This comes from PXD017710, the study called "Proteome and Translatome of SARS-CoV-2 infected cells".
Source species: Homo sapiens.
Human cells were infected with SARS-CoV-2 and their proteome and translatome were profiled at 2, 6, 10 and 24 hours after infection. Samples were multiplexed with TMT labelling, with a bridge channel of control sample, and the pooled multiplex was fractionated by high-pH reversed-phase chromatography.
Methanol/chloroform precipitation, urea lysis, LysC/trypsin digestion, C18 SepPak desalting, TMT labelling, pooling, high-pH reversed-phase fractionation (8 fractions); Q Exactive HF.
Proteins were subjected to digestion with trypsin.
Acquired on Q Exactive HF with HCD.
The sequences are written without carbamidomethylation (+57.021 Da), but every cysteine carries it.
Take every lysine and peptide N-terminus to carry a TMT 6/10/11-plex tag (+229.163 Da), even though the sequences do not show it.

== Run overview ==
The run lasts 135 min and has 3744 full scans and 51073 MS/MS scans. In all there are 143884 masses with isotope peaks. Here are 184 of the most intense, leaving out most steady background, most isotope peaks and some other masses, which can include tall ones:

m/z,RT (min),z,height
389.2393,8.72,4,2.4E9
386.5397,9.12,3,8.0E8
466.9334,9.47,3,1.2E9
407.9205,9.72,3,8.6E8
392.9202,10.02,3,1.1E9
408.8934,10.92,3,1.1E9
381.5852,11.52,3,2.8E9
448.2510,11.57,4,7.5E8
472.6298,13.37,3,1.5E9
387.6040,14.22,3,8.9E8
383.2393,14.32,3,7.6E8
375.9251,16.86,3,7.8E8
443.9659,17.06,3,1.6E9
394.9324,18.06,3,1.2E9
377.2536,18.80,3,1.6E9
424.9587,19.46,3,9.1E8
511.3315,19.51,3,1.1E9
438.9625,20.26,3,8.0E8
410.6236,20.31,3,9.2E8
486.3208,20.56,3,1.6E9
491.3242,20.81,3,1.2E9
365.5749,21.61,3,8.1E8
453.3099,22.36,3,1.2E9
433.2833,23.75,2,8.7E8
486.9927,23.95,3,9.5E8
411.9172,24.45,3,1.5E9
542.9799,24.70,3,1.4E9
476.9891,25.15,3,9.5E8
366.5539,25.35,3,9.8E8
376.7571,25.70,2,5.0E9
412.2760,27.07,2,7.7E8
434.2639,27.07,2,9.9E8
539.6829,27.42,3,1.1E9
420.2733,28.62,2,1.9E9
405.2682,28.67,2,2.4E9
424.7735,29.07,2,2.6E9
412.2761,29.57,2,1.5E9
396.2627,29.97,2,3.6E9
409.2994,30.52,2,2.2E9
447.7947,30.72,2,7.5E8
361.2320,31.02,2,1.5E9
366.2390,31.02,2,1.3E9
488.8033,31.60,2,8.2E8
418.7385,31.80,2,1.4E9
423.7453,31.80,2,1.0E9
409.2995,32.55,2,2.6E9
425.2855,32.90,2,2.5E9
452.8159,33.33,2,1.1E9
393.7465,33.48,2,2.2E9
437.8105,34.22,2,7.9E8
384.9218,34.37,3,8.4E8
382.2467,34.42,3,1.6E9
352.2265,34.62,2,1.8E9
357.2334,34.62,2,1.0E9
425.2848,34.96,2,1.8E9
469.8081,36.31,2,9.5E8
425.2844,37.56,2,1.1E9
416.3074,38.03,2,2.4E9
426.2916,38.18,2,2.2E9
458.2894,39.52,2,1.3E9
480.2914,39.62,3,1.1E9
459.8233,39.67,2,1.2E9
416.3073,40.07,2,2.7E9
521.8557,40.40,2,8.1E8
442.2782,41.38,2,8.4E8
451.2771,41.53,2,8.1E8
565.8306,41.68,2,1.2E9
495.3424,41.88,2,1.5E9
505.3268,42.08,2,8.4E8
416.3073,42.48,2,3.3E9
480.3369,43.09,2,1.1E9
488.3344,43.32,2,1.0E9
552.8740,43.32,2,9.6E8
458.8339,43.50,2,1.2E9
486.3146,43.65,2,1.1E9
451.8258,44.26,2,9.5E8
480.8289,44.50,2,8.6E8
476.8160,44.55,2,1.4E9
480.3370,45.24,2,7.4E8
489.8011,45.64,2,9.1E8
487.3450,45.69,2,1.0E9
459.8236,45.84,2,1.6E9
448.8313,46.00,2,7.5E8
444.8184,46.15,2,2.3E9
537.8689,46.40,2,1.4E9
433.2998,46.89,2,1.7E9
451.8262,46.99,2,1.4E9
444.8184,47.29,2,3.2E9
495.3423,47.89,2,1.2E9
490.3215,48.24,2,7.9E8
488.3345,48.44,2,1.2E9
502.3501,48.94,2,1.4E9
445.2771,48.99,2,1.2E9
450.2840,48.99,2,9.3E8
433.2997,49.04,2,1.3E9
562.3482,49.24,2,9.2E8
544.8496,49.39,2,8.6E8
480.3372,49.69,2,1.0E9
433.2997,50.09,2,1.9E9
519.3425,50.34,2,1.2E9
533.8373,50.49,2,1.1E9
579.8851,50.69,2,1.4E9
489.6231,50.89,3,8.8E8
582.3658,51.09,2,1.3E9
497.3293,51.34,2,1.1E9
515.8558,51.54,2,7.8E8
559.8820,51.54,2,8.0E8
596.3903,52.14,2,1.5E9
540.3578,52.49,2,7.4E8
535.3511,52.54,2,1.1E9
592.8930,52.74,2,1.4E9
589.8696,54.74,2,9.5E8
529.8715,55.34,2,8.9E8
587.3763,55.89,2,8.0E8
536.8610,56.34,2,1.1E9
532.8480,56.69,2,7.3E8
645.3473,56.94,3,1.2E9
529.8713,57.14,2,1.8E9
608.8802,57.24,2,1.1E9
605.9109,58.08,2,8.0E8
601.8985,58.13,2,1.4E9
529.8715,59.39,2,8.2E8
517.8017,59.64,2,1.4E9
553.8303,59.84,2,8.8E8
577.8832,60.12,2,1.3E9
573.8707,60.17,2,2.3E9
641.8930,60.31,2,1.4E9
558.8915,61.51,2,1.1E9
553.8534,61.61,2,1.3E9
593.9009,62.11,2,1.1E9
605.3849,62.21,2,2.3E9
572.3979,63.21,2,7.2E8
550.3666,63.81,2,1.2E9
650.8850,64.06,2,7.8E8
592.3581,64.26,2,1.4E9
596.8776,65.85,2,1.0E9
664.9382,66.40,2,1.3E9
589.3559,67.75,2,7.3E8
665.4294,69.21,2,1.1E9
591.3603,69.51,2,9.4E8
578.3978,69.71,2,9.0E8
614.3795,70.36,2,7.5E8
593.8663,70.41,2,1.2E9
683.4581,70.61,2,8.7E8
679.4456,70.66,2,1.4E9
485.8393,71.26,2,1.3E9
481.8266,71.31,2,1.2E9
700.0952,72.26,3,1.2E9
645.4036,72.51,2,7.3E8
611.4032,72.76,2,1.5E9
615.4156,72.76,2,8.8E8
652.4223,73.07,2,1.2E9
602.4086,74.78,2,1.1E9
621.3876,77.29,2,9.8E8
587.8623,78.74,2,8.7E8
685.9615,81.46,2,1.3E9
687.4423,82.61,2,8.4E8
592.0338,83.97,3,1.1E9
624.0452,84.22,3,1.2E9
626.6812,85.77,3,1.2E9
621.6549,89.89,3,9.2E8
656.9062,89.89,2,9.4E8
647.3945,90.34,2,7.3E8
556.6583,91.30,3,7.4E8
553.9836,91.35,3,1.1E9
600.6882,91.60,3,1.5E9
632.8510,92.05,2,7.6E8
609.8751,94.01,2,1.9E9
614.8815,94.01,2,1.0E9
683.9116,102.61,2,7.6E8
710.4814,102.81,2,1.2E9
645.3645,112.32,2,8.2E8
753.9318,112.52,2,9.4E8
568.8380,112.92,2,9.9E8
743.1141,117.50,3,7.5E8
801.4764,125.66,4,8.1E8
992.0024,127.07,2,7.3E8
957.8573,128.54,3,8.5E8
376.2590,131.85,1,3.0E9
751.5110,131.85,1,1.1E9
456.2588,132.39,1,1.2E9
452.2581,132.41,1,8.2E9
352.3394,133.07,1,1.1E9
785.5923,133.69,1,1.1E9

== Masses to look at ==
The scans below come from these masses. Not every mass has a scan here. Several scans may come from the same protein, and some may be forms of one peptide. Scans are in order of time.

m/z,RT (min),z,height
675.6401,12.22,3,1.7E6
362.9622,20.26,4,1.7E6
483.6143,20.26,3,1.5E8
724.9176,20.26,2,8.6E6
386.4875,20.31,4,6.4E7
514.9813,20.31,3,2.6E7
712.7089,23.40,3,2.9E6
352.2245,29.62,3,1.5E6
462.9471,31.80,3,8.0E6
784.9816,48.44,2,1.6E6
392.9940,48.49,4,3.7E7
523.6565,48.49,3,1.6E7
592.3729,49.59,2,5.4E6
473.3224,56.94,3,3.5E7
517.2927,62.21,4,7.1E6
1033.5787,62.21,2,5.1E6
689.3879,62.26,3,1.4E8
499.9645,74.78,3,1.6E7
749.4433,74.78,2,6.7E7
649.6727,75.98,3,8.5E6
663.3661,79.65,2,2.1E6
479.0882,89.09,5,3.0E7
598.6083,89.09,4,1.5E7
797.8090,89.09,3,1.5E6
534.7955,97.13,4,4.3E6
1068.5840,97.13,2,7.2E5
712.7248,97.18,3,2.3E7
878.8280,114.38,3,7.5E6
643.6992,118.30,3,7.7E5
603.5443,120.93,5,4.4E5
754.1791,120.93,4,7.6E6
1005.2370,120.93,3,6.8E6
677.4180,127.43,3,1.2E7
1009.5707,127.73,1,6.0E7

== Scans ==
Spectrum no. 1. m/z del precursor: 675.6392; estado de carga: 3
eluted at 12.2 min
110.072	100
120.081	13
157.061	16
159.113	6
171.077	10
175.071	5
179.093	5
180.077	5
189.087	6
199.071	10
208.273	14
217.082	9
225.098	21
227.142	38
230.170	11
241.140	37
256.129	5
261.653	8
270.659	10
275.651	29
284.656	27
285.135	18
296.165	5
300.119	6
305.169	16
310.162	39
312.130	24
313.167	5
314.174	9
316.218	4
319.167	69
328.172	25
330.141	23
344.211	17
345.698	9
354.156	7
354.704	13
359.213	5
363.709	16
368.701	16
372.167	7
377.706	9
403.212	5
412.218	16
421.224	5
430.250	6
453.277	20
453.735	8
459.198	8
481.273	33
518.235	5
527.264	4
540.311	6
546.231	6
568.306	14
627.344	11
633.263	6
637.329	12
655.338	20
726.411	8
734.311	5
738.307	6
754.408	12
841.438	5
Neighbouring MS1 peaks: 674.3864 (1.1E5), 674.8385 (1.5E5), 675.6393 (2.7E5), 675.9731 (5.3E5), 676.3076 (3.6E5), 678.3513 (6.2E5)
Peak identities: 110.072 immonium H, 120.081 immonium F, 171.077 int(ST-18), 175.071 y2-18, 189.087 int(ST), 199.071 int(ES-18), 217.082 int(ES), 225.098 int(HS), 230.170 intact tag, 241.140 b3^2+, 275.651 b4-18^2+, 284.656 b4^2+, 285.135 int(FH), 312.130 y3-18, 316.218 a2, 319.167 b5-18^2+, 328.172 b5^2+, 330.141 y3, 344.211 b2, 354.156 int(SFH-18), 368.701 b6-18^2+, 372.167 int(SFH), 377.706 b6^2+, 412.218 b7-18^2+, 421.224 b7^2+, 453.277 a3, 459.198 y4-18, 481.273 b3, 527.264 b9-18^2+, 540.311 a4, 546.231 y5-18, 568.306 b4, 627.344 a5, 633.263 y6-18, 637.329 b5-18, 655.338 b5, 726.411 a6, 738.307 y7, 754.408 b6, 841.438 b7
Sequence: GGHSSVSTESESSSFHSS (highly likely)
From: C-X-C chemokine receptor type 4 (CXCR4, P61073)

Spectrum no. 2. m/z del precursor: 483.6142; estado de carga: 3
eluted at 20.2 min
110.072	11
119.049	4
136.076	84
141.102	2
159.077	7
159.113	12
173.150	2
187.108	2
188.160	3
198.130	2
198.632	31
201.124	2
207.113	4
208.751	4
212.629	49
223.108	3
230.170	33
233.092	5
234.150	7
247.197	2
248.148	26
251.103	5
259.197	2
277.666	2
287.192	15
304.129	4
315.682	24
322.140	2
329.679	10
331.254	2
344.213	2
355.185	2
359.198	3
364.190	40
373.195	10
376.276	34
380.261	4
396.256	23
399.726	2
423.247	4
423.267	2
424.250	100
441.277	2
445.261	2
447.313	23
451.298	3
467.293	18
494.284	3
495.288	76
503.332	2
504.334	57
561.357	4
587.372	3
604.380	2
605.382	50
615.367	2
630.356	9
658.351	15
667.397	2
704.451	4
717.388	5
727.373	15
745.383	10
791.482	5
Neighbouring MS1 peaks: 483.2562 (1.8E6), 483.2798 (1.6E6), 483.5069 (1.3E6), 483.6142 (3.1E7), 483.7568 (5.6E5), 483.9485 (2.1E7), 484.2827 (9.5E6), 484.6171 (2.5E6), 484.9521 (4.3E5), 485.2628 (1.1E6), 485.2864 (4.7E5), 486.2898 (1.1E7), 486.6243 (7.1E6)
Peak identities: 110.072 immonium H, 136.076 immonium Y, 159.077 int(TG), 159.113 int(SV-28), 187.108 int(SV), 201.124 int(VT), 212.629 b2^2+, 223.108 int(YS-28), 230.170 intact tag, 233.092 int(YS-18), 248.148 b3^2+, 251.103 int(YS), 259.197 a1, 287.192 b1, 304.129 int(AYS-18), 322.140 int(AYS), 329.679 b4^2+, 344.213 y5-17^2+, 364.190 b5-18^2+, 373.195 b5^2+, 376.276 y1, 396.256 a2, 424.250 b2, 447.313 y2, 467.293 a3, 495.288 b3, 504.334 y3, 587.372 y4-18, 605.382 y4, 630.356 a4, 658.351 b4, 704.451 y5, 717.388 a5, 727.373 b5-18, 745.383 b5, 791.482 y6
Sequence: GHAYSVTGAK (almost certain)
From: Calpain-1 catalytic subunit (CAPN1, P07384)

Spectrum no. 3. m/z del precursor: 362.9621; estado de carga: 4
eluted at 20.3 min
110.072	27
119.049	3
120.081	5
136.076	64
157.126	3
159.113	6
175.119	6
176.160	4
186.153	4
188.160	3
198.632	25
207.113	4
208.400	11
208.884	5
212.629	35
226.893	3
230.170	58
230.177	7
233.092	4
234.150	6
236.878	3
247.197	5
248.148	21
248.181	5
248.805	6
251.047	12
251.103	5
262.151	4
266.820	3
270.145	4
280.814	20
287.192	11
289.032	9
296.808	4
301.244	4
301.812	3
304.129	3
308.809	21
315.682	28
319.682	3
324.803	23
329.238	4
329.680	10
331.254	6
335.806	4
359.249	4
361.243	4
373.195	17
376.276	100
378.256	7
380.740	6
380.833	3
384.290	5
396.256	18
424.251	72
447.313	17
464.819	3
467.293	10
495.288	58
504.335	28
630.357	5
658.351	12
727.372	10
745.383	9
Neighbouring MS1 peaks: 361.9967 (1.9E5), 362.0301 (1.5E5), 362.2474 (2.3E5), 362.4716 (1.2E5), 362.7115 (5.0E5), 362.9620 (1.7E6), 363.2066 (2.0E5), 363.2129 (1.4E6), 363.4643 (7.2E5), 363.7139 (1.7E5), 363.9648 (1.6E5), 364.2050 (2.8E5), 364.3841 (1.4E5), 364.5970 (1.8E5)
The same neutral mass as scan 2, in a different charge state and at about the same time. Recurring here: scan 2's b3^2+, b4, b4^2+, b5, b5^2+, y1, y2 and y3.
Peak identities: 110.072 immonium H, 136.076 immonium Y, 212.629 b2^2+, 230.170 intact tag, 233.092 int(YS-18), 248.148 b3^2+, 251.103 int(YS), 287.192 b1, 329.680 b4^2+, 359.249 y1-17, 373.195 b5^2+, 376.276 y1, 396.256 a2, 424.251 b2, 447.313 y2, 467.293 a3, 495.288 b3, 504.335 y3, 630.357 a4, 658.351 b4, 727.372 b5-18, 745.383 b5
Sequence: GHAYSVTGAK (almost certain)
From: Calpain-1 catalytic subunit (CAPN1, P07384)

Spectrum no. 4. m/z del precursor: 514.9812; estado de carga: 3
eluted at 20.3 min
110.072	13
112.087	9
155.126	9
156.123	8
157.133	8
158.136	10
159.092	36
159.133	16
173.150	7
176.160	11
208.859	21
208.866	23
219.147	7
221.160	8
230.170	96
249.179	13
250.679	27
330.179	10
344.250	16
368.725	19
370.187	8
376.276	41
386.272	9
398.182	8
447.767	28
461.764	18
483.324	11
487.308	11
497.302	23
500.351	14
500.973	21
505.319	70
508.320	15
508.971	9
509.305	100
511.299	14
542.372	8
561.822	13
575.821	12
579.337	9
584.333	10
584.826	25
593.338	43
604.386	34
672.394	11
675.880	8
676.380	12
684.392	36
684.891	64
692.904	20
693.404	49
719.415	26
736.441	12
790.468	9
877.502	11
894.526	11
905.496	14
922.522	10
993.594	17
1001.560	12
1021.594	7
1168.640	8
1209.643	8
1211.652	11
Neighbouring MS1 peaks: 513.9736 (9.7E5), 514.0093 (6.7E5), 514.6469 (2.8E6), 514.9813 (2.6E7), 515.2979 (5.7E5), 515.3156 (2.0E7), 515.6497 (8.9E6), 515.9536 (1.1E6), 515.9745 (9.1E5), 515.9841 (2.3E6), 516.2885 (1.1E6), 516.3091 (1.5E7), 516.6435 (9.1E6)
Peak identities: 112.087 immonium R-17, 159.092 immonium W, 230.170 intact tag, 368.725 b5-17^2+, 376.276 y1, 386.272 b1, 398.182 int(PGGW), 461.764 b6-17^2+, 487.308 y2-18, 505.319 y2, 509.305 prec-17^3+, 511.299 b7-17^2+, 542.372 b2, 575.821 b8-17^2+, 579.337 y8^2+, 584.333 b8^2+, 604.386 y3, 736.441 b5-17, 790.468 y4, 922.522 b6-17, 1001.560 y7, 1021.594 b7-17
Sequence: RRPGGWVEK (almost certain)
From: Sodium/potassium-transporting ATPase subunit alpha-1 (ATP1A1, P05023)

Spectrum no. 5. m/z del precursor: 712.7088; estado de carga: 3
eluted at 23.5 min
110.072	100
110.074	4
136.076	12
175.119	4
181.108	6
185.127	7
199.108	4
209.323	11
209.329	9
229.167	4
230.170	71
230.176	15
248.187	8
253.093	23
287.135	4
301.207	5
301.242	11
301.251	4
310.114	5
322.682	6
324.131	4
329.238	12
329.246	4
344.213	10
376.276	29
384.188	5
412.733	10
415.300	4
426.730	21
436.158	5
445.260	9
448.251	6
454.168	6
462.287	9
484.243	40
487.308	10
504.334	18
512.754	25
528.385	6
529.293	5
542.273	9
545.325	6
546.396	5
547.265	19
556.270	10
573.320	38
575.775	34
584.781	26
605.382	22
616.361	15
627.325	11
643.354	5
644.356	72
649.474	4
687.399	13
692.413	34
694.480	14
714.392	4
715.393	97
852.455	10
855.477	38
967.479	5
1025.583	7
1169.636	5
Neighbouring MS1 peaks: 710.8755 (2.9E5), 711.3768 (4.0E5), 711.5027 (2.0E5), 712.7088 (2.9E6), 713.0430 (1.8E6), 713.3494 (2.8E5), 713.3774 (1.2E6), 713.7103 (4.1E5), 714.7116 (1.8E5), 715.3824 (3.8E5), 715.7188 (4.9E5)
Peak identities: 110.072 immonium H, 136.076 immonium Y, 230.170 intact tag, 253.093 int(HD), 310.114 int(HDG), 324.131 int(AHD), 344.213 b1, 376.276 y1, 426.730 b6^2+, 445.260 b2, 484.243 b7^2+, 487.308 y2-17, 504.334 y2, 512.754 b8^2+, 545.325 a3, 547.265 b9-18^2+, 556.270 b9^2+, 573.320 b3, 575.775 b10-18^2+, 584.781 b10^2+, 605.382 y3, 616.361 a4, 627.325 b4-17, 644.356 b4, 687.399 a5, 692.413 y4, 715.393 b5, 852.455 b6, 855.477 y5, 967.479 b7, 1025.583 y7, 1169.636 y9
Sequence: NTQAAHDGSGIYSTQK (almost certain)
From: Carbohydrate sulfotransferase 3 (CHST3, Q7LGC8)

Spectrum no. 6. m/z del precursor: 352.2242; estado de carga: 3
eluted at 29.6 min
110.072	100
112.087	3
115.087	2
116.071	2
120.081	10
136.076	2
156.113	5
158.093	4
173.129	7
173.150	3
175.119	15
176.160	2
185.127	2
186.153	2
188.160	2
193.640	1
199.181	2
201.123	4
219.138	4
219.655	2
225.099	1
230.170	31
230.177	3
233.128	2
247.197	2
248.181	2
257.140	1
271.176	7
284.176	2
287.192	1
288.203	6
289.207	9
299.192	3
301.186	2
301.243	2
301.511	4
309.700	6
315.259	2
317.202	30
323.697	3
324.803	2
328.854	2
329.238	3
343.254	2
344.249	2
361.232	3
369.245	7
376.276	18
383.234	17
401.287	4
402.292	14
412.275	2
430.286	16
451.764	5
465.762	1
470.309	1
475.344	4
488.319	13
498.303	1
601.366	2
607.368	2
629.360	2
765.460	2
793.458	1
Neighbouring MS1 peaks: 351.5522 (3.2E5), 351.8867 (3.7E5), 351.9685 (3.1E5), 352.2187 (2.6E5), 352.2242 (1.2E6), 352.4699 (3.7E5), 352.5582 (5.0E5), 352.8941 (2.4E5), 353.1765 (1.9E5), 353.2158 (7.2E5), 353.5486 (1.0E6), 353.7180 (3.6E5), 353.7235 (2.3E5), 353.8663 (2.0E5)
Peak identities: 110.072 immonium H, 112.087 immonium R-17, 158.093 y1-17, 173.129 int(SI-28), 175.119 y1, 201.123 int(SI), 225.099 int(HS), 230.170 intact tag, 271.176 y2-17, 284.176 b3^2+, 288.203 y2, 289.207 a1, 317.202 b1, 401.287 y3, 402.292 a2, 412.275 b2-18, 430.286 b2, 470.309 y4-18, 488.319 y4, 607.368 y5-18
Sequence: SLHSIIR (almost certain)
From: Tubulin--tyrosine ligase-like protein 12 (TTLL12, Q14166)

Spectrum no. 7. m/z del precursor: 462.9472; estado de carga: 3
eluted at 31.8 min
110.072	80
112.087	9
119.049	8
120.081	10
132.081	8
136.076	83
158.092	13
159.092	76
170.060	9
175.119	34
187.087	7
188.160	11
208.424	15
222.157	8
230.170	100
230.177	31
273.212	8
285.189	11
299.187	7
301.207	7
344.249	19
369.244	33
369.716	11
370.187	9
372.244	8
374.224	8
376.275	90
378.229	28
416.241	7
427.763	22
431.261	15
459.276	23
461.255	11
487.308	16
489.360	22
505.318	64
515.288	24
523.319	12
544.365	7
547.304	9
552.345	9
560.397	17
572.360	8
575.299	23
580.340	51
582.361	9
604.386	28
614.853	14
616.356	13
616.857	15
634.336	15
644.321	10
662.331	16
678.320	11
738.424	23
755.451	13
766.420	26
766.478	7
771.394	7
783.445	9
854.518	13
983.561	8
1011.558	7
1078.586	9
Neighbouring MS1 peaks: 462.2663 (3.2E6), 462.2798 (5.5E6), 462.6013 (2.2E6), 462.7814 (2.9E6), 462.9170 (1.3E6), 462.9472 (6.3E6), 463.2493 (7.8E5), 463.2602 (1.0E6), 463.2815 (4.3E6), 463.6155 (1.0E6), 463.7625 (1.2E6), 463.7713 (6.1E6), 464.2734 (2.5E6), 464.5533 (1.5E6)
Compared with scan 4, the neutral mass is about 156.10 Da lighter. Recurring here: that scan's y1, y2 and y3.
Peak identities: 112.087 immonium R-17, 159.092 immonium W, 230.170 intact tag, 299.187 b4^2+, 376.275 y1, 487.308 y2-18, 505.318 y2, 523.319 b3-17, 580.340 b4-17, 604.386 y3, 755.451 a5, 766.420 b5-17, 783.445 b5, 983.561 a7, 1011.558 b7
Sequence: RPGGWVEK (almost certain)
From: Sodium/potassium-transporting ATPase subunit alpha-1 (ATP1A1, P05023)

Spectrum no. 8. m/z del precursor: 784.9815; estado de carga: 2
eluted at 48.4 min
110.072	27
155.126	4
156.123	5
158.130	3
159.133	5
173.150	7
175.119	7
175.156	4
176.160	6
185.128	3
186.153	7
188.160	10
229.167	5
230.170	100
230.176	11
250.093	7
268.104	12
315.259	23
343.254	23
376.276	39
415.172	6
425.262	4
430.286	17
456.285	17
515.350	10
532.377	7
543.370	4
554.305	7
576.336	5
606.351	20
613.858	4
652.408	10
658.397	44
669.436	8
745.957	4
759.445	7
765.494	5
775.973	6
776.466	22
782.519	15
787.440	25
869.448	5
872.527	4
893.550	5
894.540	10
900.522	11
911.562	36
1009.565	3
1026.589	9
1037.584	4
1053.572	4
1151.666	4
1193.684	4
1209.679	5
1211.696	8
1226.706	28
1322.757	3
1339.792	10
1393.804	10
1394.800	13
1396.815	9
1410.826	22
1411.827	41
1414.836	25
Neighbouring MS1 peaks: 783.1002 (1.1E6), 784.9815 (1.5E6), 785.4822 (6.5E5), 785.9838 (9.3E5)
Peak identities: 110.072 immonium H, 230.170 intact tag, 315.259 a1, 343.254 b1, 376.276 y1, 430.286 b2, 456.285 y5^2+, 515.350 y2-17, 532.377 y2, 543.370 b3, 613.858 y8^2+, 652.408 y3-17, 658.397 b4, 669.436 y3, 759.445 a5, 765.494 y4-17, 775.973 prec-18^2+, 776.466 prec-17^2+, 782.519 y4, 787.440 b5, 872.527 a6, 893.550 y5-18, 894.540 y5-17, 900.522 b6, 911.562 y5, 1009.565 y6-17, 1026.589 y6, 1037.584 b7, 1193.684 b8, 1209.679 y8-17, 1226.706 y8
Sequence: LSLDELHRK (almost certain)
From: Sodium/potassium-transporting ATPase subunit alpha-1 (ATP1A1, P05023)

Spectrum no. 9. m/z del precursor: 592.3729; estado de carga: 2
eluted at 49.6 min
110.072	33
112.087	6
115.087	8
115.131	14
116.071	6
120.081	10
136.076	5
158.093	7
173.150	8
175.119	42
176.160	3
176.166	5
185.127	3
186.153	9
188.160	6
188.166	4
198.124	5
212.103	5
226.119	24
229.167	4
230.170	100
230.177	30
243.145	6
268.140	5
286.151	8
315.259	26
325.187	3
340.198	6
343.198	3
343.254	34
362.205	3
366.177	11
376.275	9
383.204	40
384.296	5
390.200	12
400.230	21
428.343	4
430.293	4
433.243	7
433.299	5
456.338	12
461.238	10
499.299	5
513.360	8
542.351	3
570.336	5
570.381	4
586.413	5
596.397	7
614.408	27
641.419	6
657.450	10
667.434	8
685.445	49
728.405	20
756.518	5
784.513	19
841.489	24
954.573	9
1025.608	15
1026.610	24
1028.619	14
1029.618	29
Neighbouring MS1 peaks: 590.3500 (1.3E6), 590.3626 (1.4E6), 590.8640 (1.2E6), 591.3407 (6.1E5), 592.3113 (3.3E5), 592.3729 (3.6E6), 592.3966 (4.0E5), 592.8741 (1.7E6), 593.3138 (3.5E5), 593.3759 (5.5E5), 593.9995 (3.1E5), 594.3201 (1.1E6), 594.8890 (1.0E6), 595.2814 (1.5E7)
Peak identities: 112.087 immonium R-17, 158.093 y1-17, 175.119 y1, 198.124 int(PQ-28), 226.119 int(PQ), 230.170 intact tag, 286.151 y2-17, 315.259 a1, 325.187 int(VPQ), 343.198 int(IGTA), 343.254 b1, 383.204 y3-17, 400.230 y3, 428.343 a2, 456.338 b2, 499.299 y4, 513.360 b3, 570.336 y5, 586.413 a4, 596.397 b4-18, 614.408 b4, 657.450 a5, 667.434 b5-18, 685.445 b5, 728.405 y7, 756.518 a6, 784.513 b6, 841.489 y8
Sequence: LIGTAVPQR (almost certain)
From: Microtubule-associated protein RP/EB family member 3 (MAPRE3, Q9UPY8)

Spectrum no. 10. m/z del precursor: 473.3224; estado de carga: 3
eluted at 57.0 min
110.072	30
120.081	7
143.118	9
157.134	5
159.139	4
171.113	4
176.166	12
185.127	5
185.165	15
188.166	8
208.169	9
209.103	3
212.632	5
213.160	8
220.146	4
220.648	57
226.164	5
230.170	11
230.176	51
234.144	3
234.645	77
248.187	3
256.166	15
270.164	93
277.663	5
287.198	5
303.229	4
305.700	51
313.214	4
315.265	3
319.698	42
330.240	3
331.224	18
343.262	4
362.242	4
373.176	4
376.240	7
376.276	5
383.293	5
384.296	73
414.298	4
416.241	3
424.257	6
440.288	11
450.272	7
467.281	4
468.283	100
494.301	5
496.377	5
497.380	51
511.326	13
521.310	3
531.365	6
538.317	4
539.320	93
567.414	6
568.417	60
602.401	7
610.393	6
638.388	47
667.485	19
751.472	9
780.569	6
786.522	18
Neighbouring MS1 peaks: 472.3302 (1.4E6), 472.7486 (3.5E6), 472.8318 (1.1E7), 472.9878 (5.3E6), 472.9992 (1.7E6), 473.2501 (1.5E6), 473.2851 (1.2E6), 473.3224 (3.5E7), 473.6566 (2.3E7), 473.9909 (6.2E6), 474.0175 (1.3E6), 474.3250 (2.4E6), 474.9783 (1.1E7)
Peak identities: no ion series assigned
Sequence: unassigned

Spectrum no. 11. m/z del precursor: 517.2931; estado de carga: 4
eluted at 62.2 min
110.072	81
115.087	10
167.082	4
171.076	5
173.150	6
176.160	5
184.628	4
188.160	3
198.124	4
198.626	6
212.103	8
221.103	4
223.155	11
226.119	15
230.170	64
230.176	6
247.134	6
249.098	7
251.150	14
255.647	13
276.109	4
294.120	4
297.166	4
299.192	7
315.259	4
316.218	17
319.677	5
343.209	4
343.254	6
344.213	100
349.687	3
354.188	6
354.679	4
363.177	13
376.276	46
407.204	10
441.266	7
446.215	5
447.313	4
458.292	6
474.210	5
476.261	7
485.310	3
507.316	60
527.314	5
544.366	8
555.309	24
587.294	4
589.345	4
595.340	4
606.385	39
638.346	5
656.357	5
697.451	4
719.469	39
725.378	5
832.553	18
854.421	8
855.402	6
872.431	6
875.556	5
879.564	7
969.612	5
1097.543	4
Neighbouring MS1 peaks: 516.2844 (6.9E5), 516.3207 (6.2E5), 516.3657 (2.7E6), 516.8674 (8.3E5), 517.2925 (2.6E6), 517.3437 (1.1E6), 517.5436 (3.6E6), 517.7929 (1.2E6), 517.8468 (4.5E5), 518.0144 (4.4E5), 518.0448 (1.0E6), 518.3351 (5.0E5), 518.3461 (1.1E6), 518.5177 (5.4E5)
Peak identities: 110.072 immonium H, 198.124 int(PQ-28), 212.103 int(PN), 223.155 int(HL-28), 226.119 int(PQ), 230.170 intact tag, 251.150 int(HL), 316.218 a1, 344.213 b1, 363.177 int(PQH), 376.276 y1, 441.266 b2, 476.261 int(PQHL), 485.310 y6^2+, 507.316 y2, 527.314 a3, 555.309 b3, 589.345 int(PQHLL), 606.385 y3, 638.346 b4-18, 656.357 b4, 719.469 y4, 725.378 b5-18, 832.553 y5, 854.421 b6-18, 855.402 b6-17, 872.431 b6, 969.612 y6, 1097.543 b8
Sequence: NPNTSEPQHLLVMK (almost certain)
From: Sodium/potassium-transporting ATPase subunit alpha-1 (ATP1A1, P05023)

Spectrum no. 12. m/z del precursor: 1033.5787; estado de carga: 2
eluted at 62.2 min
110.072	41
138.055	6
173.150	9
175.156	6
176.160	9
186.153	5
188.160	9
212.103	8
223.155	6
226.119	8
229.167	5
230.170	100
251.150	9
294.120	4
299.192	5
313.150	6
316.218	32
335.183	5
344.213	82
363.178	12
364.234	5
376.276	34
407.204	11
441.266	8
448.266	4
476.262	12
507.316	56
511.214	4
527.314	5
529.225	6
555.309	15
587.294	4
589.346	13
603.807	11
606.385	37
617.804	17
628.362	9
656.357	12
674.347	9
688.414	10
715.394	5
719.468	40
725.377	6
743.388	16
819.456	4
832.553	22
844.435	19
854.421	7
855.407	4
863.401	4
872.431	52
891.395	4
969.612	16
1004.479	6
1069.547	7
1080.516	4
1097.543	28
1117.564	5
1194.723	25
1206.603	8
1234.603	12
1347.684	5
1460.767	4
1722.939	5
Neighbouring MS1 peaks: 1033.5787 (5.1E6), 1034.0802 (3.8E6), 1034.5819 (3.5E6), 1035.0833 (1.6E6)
Same neutral mass as scan 11, at another charge and at about the same time. The peaks in common include that scan's b6, b8, y1, y2, y3, y4, y5 and y6.
Peak identities: 110.072 immonium H, 212.103 int(PN), 223.155 int(HL-28), 226.119 int(PQ), 230.170 intact tag, 251.150 int(HL), 313.150 int(PNT), 316.218 a1, 344.213 b1, 363.178 int(PQH), 364.234 int(HLL), 376.276 y1, 441.266 b2, 476.262 int(PQHL), 507.316 y2, 527.314 a3, 529.225 int(PNTSE), 555.309 b3, 589.346 y8-17^2+, 606.385 y3, 617.804 b9^2+, 628.362 a4, 656.357 b4, 674.347 b10^2+, 688.414 int(PQHLLV), 715.394 a5, 719.468 y4, 725.377 b5-18, 743.388 b5, 832.553 y5, 844.435 a6, 854.421 b6-18, 855.407 b6-17, 872.431 b6, 969.612 y6, 1069.547 a8, 1080.516 b8-17, 1097.543 b8, 1194.723 y8, 1206.603 a9, 1234.603 b9, 1347.684 b10, 1460.767 b11, 1722.939 y13
Sequence: NPNTSEPQHLLVMK (almost certain)
From: Sodium/potassium-transporting ATPase subunit alpha-1 (ATP1A1, P05023)

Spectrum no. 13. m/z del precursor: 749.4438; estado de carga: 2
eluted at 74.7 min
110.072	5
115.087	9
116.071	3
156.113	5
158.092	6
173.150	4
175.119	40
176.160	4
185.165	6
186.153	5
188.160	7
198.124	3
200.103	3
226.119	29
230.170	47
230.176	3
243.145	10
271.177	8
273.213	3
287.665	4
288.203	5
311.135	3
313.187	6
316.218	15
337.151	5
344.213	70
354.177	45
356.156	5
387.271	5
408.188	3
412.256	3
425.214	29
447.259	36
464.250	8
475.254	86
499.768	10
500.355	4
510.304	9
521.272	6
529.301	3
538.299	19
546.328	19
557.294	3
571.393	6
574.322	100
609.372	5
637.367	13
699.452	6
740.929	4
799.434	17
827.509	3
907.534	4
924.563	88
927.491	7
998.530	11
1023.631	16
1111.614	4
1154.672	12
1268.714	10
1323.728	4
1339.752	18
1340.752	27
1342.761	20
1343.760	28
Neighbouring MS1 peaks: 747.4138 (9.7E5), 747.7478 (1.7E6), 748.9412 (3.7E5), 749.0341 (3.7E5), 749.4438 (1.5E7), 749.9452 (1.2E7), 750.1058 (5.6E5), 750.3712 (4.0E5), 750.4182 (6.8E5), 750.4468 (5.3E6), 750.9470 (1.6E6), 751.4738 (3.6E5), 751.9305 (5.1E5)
Peak identities: 158.092 y1-17, 175.119 y1, 198.124 int(PQ-28), 200.103 int(QA), 226.119 int(PQ), 230.170 intact tag, 271.177 y2-17, 288.203 y2, 313.187 int(QAL), 316.218 a1, 344.213 b1, 354.177 int(PQQ), 387.271 y3, 412.256 int(QALV), 425.214 int(PQQA), 447.259 a2, 475.254 b2, 500.355 y4, 538.299 int(PQQAL), 546.328 a3, 557.294 b3-17, 571.393 y5, 574.322 b3, 637.367 int(PQQALV), 699.452 y6, 740.929 prec-17^2+, 799.434 b5, 827.509 y7, 907.534 y8-17, 924.563 y8, 927.491 b6, 998.530 b7, 1023.631 y9, 1111.614 b8, 1154.672 y10
Sequence: NMVPQQALVIR (almost certain)
From: Sodium/potassium-transporting ATPase subunit alpha-1 (ATP1A1, P05023) (or a close relative)

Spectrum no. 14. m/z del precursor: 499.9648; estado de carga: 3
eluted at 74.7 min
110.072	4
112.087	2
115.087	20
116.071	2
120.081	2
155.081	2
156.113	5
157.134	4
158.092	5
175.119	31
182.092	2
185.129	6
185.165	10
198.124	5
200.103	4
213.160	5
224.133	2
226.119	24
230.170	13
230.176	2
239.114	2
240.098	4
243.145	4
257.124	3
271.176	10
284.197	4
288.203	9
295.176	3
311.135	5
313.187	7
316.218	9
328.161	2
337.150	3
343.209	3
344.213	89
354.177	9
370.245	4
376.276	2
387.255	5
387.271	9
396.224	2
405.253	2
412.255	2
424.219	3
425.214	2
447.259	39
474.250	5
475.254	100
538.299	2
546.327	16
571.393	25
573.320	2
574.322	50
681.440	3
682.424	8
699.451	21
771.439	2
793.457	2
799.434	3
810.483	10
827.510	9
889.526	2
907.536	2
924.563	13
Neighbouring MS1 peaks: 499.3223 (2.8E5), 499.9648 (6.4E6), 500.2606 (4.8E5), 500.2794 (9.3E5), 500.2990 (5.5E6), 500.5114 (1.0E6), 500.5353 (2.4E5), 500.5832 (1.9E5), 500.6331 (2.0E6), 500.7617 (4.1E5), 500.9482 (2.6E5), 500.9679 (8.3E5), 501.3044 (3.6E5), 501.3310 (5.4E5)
The same neutral mass as scan 13, in a different charge state and at about the same time. Recurring here: scan 13's b5, y1, y2, y3, y5, y6, y7 and y8.
Peak identities: 112.087 immonium R-17, 157.134 int(AL-28), 158.092 y1-17, 175.119 y1, 185.129 int(AL), 185.165 int(LV-28), 198.124 int(PQ-28), 200.103 int(QA), 213.160 int(LV), 226.119 int(PQ), 230.170 intact tag, 257.124 int(QQ), 271.176 y2-17, 284.197 int(ALV), 288.203 y2, 313.187 int(QAL), 316.218 a1, 328.161 int(QQA), 344.213 b1, 354.177 int(PQQ), 370.245 y3-17, 387.271 y3, 412.255 int(QALV), 425.214 int(PQQA), 447.259 a2, 475.254 b2, 538.299 int(PQQAL), 546.327 a3, 571.393 y5, 574.322 b3, 682.424 y6-17, 699.451 y6, 771.439 a5, 799.434 b5, 810.483 y7-17, 827.510 y7, 907.536 y8-17, 924.563 y8
Sequence: NMVPQQALVIR (almost certain)
From: Sodium/potassium-transporting ATPase subunit alpha-1 (ATP1A1, P05023) (or a close relative)

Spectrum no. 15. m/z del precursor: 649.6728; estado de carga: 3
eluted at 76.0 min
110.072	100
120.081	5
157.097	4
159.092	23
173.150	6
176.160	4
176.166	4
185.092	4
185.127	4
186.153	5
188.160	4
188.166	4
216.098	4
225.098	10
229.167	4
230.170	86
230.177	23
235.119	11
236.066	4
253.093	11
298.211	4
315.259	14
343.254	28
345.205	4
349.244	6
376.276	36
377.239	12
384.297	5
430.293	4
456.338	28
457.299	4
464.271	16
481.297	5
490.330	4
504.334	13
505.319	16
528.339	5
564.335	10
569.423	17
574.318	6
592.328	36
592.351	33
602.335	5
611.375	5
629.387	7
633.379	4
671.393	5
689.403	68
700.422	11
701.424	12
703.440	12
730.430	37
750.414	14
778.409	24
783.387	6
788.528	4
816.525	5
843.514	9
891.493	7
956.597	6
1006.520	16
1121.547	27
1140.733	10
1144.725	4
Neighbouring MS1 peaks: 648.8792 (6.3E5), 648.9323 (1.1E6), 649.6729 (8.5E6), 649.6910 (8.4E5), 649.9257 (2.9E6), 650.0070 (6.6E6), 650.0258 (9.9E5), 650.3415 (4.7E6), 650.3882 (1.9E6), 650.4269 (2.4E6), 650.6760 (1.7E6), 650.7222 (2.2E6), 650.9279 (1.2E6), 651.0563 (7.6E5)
Peak identities: 110.072 immonium H, 120.081 immonium F, 157.097 int(PS-28), 159.092 immonium W, 185.092 int(PS), 216.098 int(SQ), 225.098 int(DH-28), 230.170 intact tag, 235.119 int(HP), 253.093 int(DH), 345.205 y4^2+, 349.244 a1, 376.276 y1, 377.239 b1, 464.271 b2, 505.319 y2, 564.335 a3, 574.318 b3-18, 592.328 b3, 592.351 y3, 671.393 y4-18, 689.403 y4, 750.414 a4, 778.409 b4, 891.493 b5, 1006.520 b6, 1121.547 b7
Sequence: FSQWLDDHPSEK (almost certain)
From: Conserved oligomeric Golgi complex subunit 5 (COG5, Q9UP83)

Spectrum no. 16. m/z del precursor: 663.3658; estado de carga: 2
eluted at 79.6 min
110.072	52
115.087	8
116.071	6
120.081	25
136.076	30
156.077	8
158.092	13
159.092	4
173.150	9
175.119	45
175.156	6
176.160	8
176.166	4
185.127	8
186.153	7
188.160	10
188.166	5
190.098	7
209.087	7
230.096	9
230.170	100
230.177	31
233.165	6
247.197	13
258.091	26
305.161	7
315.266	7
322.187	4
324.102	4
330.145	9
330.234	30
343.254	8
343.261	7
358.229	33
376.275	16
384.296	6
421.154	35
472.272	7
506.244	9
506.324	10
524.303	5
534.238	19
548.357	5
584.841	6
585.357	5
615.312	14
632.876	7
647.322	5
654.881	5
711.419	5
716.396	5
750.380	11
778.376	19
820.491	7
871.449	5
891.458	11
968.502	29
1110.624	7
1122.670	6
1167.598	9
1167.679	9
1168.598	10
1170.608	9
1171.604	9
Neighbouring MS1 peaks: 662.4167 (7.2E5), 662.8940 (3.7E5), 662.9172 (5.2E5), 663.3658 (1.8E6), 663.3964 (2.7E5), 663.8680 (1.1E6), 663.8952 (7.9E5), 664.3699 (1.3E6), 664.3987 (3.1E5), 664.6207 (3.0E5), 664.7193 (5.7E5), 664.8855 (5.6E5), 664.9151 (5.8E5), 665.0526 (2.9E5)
Peak identities: 120.081 immonium F, 136.076 immonium Y, 158.092 y1-17, 175.119 y1, 230.170 intact tag, 305.161 y2-17, 322.187 y2, 330.234 a1, 358.229 b1, 421.154 int(PCY), 534.238 int(PCYI), 548.357 y4, 615.312 b3, 647.322 int(PCYIL), 711.419 y5, 750.380 a4, 778.376 b4, 871.449 y6, 891.458 b5, 968.502 y7
Sequence: QPCYILFR (almost certain)
From: Twinfilin-1 (TWF1, Q12792)

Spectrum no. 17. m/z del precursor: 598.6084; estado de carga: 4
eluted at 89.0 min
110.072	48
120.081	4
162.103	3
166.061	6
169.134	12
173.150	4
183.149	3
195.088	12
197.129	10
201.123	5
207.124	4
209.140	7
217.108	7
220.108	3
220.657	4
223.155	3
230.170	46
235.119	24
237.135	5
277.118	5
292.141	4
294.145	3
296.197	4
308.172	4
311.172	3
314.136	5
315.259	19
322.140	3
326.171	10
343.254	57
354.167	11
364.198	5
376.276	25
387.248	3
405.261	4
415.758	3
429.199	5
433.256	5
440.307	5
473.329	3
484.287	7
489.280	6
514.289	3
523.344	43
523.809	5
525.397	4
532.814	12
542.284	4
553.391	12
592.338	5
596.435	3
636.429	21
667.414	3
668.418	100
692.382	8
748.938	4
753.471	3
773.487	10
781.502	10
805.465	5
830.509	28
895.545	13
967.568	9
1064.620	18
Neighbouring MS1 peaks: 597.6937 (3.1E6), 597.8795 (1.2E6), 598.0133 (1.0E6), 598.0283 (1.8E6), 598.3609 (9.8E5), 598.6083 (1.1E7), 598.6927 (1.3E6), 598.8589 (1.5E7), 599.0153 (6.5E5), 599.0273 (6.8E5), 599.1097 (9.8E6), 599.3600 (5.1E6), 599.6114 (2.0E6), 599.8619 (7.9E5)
Peak identities: 110.072 immonium H, 120.081 immonium F, 169.134 int(PV-28), 195.088 int(HG), 197.129 int(PV), 207.124 int(HP-28), 209.140 int(VH-28), 230.170 intact tag, 235.119 int(HP), 237.135 int(VH), 292.141 int(PHG), 296.197 int(PVV), 308.172 int(GHI), 311.172 int(NPV), 315.259 a1, 326.171 int(PLD), 343.254 b1, 376.276 y1, 387.248 y4^2+, 415.758 y5^2+, 429.199 int(HPHG), 433.256 int(PVVH), 440.307 b2, 484.287 y6^2+, 523.344 y2, 525.397 a3, 532.814 y7^2+, 542.284 int(PHGHI), 553.391 b3, 636.429 y3, 668.418 b4, 748.938 y11^2+, 773.487 y4, 781.502 b5, 830.509 y5, 895.545 b6, 967.568 y6, 1064.620 y7
Sequence: LPLDINPVVHPHGHIFK (almost certain)
From: Tubulin--tyrosine ligase-like protein 12 (TTLL12, Q14166)

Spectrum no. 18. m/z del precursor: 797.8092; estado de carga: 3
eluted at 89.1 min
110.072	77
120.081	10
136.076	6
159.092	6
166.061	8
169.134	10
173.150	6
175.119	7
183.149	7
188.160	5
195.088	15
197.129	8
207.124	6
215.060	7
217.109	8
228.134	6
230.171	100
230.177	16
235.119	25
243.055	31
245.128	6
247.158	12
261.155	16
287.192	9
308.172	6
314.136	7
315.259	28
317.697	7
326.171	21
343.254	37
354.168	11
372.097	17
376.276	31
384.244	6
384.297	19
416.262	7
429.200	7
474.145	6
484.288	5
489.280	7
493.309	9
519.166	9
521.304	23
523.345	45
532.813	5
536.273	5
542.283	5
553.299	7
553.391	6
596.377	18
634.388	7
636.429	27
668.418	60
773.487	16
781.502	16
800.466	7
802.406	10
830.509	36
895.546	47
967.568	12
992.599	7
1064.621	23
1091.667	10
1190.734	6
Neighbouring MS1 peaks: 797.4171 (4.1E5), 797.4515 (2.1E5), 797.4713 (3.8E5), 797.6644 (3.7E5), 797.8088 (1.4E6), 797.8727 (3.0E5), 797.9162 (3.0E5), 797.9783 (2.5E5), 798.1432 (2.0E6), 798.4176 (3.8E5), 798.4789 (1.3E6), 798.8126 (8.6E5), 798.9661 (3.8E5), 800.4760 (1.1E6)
The same neutral mass as scan 17, in a different charge state and at about the same time. The peaks in common include scan 17's y2, y3, y4, y5, y6, y6^2+, y7 and y7^2+.
Peak identities: 110.072 immonium H, 120.081 immonium F, 169.134 int(PV-28), 195.088 int(HG), 197.129 int(PV), 207.124 int(HP-28), 228.134 int(IN), 230.171 intact tag, 235.119 int(HP), 308.172 int(GHI), 315.259 a1, 326.171 int(PLD), 343.254 b1, 376.276 y1, 429.200 int(HPHG), 484.288 y6^2+, 523.345 y2, 532.813 y7^2+, 542.283 int(PHGHI), 553.299 int(PLDIN), 553.391 b3, 636.429 y3, 668.418 b4, 773.487 y4, 781.502 b5, 830.509 y5, 895.546 b6, 967.568 y6, 992.599 b7, 1064.621 y7, 1091.667 b8, 1190.734 b9
Sequence: LPLDINPVVHPHGHIFK (almost certain)
From: Tubulin--tyrosine ligase-like protein 12 (TTLL12, Q14166)
Another precursor seems to contribute: GPHLVQSDGTVPFWAHAGNAIPSSDQIR (4+, m/z 797.41): 175.119 y1, 384.244 b2, 416.262 y3, 521.304 b3, 634.388 b4, 802.406 y7

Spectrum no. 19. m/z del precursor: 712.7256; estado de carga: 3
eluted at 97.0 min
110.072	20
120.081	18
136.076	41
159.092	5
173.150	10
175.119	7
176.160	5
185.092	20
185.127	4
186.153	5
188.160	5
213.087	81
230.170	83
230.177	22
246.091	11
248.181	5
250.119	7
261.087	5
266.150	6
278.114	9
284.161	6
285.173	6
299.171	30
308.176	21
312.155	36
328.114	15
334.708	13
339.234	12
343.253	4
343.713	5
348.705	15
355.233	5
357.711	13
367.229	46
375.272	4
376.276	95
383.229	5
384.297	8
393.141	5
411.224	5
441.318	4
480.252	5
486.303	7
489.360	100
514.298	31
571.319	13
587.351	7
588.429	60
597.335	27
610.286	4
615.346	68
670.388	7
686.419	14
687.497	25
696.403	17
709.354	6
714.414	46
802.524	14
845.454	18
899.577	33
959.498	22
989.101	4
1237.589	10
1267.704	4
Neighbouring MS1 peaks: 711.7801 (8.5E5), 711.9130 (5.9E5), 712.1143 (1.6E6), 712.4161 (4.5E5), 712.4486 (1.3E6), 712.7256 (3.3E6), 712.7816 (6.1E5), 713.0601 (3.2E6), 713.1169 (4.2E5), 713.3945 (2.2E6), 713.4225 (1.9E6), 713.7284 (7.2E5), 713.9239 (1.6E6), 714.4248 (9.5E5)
Peak identities: 110.072 immonium H, 120.081 immonium F, 136.076 immonium Y, 185.092 int(DP-28), 213.087 int(DP), 230.170 intact tag, 246.091 int(MN), 250.119 int(NY-28), 278.114 int(NY), 299.171 b3-18^2+, 308.176 b3^2+, 312.155 int(PDV), 328.114 int(DPD), 339.234 a1, 348.705 b4-18^2+, 357.711 b4^2+, 367.229 b1, 376.276 y1, 393.141 int(NYD), 411.224 int(PDVV), 480.252 b6^2+, 486.303 a2, 489.360 y2, 514.298 b2, 587.351 a3, 588.429 y3, 597.335 b3-18, 610.286 b8-18^2+, 615.346 b3, 686.419 a4, 687.497 y4, 696.403 b4-18, 714.414 b4, 802.524 y5, 845.454 b5, 899.577 y6, 959.498 b6, 1237.589 b8
Sequence: HFTVMNYDPDVVLK (almost certain)
From: Tubulin--tyrosine ligase-like protein 12 (TTLL12, Q14166)

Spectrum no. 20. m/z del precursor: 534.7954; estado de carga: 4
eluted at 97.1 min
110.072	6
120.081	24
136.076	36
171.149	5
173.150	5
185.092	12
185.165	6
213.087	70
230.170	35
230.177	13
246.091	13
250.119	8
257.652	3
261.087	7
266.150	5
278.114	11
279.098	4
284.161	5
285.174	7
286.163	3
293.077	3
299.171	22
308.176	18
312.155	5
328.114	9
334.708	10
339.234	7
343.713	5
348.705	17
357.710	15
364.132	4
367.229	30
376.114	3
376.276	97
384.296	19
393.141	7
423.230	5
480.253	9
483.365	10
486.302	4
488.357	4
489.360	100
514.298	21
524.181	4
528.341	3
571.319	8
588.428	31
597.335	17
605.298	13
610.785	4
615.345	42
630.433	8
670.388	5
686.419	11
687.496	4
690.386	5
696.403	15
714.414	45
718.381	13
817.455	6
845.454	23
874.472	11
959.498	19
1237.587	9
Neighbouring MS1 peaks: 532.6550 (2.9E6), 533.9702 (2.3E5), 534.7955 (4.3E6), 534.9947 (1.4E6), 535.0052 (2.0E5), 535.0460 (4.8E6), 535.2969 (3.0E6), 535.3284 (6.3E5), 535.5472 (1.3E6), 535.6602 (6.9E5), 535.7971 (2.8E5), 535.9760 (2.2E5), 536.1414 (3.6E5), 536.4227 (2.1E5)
The same neutral mass as scan 19, in a different charge state and at about the same time. Shared peaks include that scan's b5, b6, b6^2+, b8, y1, y2, y3 and y4.
Peak identities: 110.072 immonium H, 120.081 immonium F, 136.076 immonium Y, 185.092 int(DP-28), 213.087 int(DP), 230.170 intact tag, 246.091 int(MN), 250.119 int(NY-28), 257.652 b2^2+, 278.114 int(NY), 279.098 int(YD), 299.171 b3-18^2+, 308.176 b3^2+, 312.155 int(PDV), 328.114 int(DPD), 339.234 a1, 348.705 b4-18^2+, 357.710 b4^2+, 367.229 b1, 376.276 y1, 393.141 int(NYD), 423.230 b5^2+, 480.253 b6^2+, 486.302 a2, 489.360 y2, 514.298 b2, 524.181 int(MNYD), 588.428 y3, 597.335 b3-18, 610.785 b8-17^2+, 615.345 b3, 686.419 a4, 687.496 y4, 696.403 b4-18, 714.414 b4, 817.455 a5, 845.454 b5, 959.498 b6, 1237.587 b8
Sequence: HFTVMNYDPDVVLK (almost certain)
From: Tubulin--tyrosine ligase-like protein 12 (TTLL12, Q14166)

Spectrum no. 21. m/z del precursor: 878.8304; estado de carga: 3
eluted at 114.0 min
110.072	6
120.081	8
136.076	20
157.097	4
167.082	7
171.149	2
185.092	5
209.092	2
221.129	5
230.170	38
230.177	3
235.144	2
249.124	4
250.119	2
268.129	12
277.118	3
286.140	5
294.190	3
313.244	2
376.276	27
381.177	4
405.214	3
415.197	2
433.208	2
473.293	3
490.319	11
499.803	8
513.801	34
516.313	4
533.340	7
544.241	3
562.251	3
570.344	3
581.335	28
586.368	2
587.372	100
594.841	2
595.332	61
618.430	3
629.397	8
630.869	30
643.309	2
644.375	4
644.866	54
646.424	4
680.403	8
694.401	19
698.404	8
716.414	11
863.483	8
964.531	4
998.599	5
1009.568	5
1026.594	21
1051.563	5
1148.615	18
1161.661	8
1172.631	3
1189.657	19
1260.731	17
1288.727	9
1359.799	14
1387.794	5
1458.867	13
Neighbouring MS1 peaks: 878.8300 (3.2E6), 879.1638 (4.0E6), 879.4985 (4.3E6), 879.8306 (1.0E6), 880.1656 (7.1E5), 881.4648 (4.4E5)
Peak identities: 120.081 immonium F, 136.076 immonium Y, 157.097 int(PS-28), 167.082 int(PS-18), 185.092 int(PS), 221.129 int(TF-28), 230.170 intact tag, 249.124 int(TF), 268.129 int(PST-18), 277.118 int(FE), 286.140 int(PST), 294.190 y3^2+, 376.276 y1, 381.177 int(PPGE), 433.208 int(PSTF), 473.293 y2-17, 490.319 y2, 513.801 b7^2+, 516.313 b2-17, 533.340 b2, 544.241 int(PPGEY), 562.251 int(PSTFE), 570.344 y3-17, 587.372 y3, 595.332 b8^2+, 618.430 a3, 629.397 b3-17, 643.309 int(PPGEYV), 644.866 b9^2+, 646.424 b3, 694.401 b10^2+, 698.404 y4-18, 716.414 y4, 863.483 y5, 964.531 y6, 998.599 a7, 1009.568 b7-17, 1026.594 b7, 1051.563 y7, 1148.615 y8, 1161.661 a8, 1172.631 b8-17, 1189.657 b8, 1260.731 a9, 1288.727 b9, 1359.799 a10, 1387.794 b10
Sequence: FRLPPGEYVVVPSTFEPNK (almost certain)
From: Calpain-1 catalytic subunit (CAPN1, P07384)

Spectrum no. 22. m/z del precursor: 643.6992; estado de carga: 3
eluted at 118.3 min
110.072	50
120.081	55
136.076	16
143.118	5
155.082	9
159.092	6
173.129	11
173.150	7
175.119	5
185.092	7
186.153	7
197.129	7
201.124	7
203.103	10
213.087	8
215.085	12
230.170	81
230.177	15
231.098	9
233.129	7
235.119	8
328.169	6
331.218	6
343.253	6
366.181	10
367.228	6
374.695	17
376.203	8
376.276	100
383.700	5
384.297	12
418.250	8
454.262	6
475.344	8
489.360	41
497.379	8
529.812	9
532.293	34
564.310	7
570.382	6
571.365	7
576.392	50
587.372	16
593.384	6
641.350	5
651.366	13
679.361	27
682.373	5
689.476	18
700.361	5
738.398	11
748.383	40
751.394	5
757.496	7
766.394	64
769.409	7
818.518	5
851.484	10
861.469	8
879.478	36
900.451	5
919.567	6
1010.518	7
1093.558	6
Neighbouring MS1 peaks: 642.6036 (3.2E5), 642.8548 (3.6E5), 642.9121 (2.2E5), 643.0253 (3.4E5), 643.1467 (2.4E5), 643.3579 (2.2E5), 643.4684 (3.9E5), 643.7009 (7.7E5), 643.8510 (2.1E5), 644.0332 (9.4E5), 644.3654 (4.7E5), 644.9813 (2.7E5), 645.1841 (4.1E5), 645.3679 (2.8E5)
Peak identities: 120.081 immonium F, 173.129 int(SL-28), 201.124 int(SL), 203.103 int(TE-28), 213.087 int(TE-18), 230.170 intact tag, 231.098 int(TE), 331.218 b1, 376.276 y1, 418.250 b2, 489.360 y2, 532.293 b3, 576.392 y3, 651.366 a4, 679.361 b4, 689.476 y4, 738.398 a5, 748.383 b5-18, 766.394 b5, 818.518 y5, 851.484 a6, 861.469 b6-18, 879.478 b6, 919.567 y6, 1010.518 b7, 1093.558 b8-18
Sequence: TSNFSLMTELSIK (almost certain)
From: Target of rapamycin complex subunit LST8 (MLST8, Q9BVC4)

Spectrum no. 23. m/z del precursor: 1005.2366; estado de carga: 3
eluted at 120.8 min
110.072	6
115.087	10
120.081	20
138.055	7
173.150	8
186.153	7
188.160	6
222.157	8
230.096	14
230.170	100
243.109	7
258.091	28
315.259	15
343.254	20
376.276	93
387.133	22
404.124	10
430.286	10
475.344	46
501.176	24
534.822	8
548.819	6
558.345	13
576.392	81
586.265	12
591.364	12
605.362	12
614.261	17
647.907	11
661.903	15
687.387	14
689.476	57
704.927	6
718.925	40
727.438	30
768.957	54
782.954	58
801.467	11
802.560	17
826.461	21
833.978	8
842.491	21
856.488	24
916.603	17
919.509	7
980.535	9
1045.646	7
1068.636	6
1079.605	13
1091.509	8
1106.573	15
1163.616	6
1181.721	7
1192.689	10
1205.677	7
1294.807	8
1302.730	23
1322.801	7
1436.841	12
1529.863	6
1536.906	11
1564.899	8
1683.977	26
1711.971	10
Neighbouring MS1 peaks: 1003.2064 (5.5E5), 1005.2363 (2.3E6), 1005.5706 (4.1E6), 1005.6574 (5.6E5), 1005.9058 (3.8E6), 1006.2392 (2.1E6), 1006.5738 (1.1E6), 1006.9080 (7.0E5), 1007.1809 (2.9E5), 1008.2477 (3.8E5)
Peak identities: 120.081 immonium F, 230.096 int(PC-28), 230.170 intact tag, 243.109 int(NQ), 258.091 int(PC), 315.259 a1, 343.254 b1, 376.276 y1, 387.133 int(PCE), 404.124 int(CEN), 430.286 b2, 475.344 y2, 501.176 int(PCEN), 548.819 b8^2+, 558.345 b3, 576.392 y3, 605.362 b9^2+, 614.261 int(PCENL), 661.903 b10^2+, 687.387 b4, 689.476 y4, 718.925 b11^2+, 782.954 b12^2+, 802.560 y5, 826.461 b5-17, 856.488 b13^2+, 916.603 y6, 980.535 b7-17, 1045.646 y7, 1079.605 b8-17, 1106.573 b17^2+, 1192.689 b9-17, 1205.677 y8, 1294.807 a10, 1302.730 y9, 1322.801 b10, 1436.841 b11, 1536.906 a12, 1564.899 b12, 1683.977 a13, 1711.971 b13
Sequence: LSQERPGVLLNQFPCENLLTVK (almost certain)
From: Tubulin--tyrosine ligase-like protein 12 (TTLL12, Q14166)

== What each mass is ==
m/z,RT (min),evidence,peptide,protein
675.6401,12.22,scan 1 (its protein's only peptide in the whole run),GGHSSVSTESESSSFHSS,CXCR4 (rests on one peptide)
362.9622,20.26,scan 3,GHAYSVTGAK,CAPN1
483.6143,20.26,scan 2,GHAYSVTGAK,CAPN1
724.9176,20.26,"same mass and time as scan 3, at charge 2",GHAYSVTGAK,CAPN1
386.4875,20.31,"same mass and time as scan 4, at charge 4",RRPGGWVEK,ATP1A1
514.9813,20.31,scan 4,RRPGGWVEK,ATP1A1
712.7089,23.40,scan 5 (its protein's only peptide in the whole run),NTQAAHDGSGIYSTQK,CHST3 (rests on one peptide)
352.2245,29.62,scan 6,SLHSIIR,TTLL12
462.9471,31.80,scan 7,RPGGWVEK,ATP1A1
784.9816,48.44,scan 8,LSLDELHRK,ATP1A1
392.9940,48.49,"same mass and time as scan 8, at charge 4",LSLDELHRK,ATP1A1
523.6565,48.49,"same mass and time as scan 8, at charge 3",LSLDELHRK,ATP1A1
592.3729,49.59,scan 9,LIGTAVPQR,MAPRE3
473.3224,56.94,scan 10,unlabelled,-
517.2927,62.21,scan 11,NPNTSEPQHLLVMK,ATP1A1
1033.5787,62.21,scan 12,NPNTSEPQHLLVMK,ATP1A1
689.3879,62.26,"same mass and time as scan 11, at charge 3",NPNTSEPQHLLVMK,ATP1A1
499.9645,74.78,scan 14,NMVPQQALVIR,ATP1A1 (or a close relative)
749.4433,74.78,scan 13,NMVPQQALVIR,ATP1A1 (or a close relative)
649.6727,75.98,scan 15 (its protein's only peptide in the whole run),FSQWLDDHPSEK,COG5 (rests on one peptide)
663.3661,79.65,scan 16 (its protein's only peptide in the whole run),QPCYILFR,TWF1 (rests on one peptide)
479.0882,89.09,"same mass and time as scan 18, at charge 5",LPLDINPVVHPHGHIFK,TTLL12
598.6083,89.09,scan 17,LPLDINPVVHPHGHIFK,TTLL12
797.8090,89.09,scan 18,LPLDINPVVHPHGHIFK,TTLL12
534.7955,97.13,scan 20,HFTVMNYDPDVVLK,TTLL12
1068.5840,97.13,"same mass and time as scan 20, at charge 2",HFTVMNYDPDVVLK,TTLL12
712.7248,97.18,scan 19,HFTVMNYDPDVVLK,TTLL12
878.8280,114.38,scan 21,FRLPPGEYVVVPSTFEPNK,CAPN1
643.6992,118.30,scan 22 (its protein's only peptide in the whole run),TSNFSLMTELSIK,MLST8 (rests on one peptide)
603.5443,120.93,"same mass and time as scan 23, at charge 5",LSQERPGVLLNQFPCENLLTVK,TTLL12
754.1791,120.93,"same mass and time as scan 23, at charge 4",LSQERPGVLLNQFPCENLLTVK,TTLL12
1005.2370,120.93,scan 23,LSQERPGVLLNQFPCENLLTVK,TTLL12
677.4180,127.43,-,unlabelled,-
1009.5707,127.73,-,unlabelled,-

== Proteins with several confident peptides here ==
- Scans 2, 3 and 21: 2 peptides of Calpain-1 catalytic subunit (CAPN1, P07384). These scans cover residues 271-280 and 487-505 of its 714 residues.
- Scans 4, 7, 8, 11, 12, 13 and 14: 5 peptides of Sodium/potassium-transporting ATPase subunit alpha-1 (ATP1A1, P05023). These scans cover residues 46-54, 163-173, 495-508 and 1011-1019 of its 1023 residues. 1 of the peptides could also come from a close relative.
- Scans 6, 17, 18, 19, 20 and 23: 4 peptides of Tubulin--tyrosine ligase-like protein 12 (TTLL12, Q14166). These scans cover residues 290-306, 347-368, 434-440 and 511-524 of its 644 residues.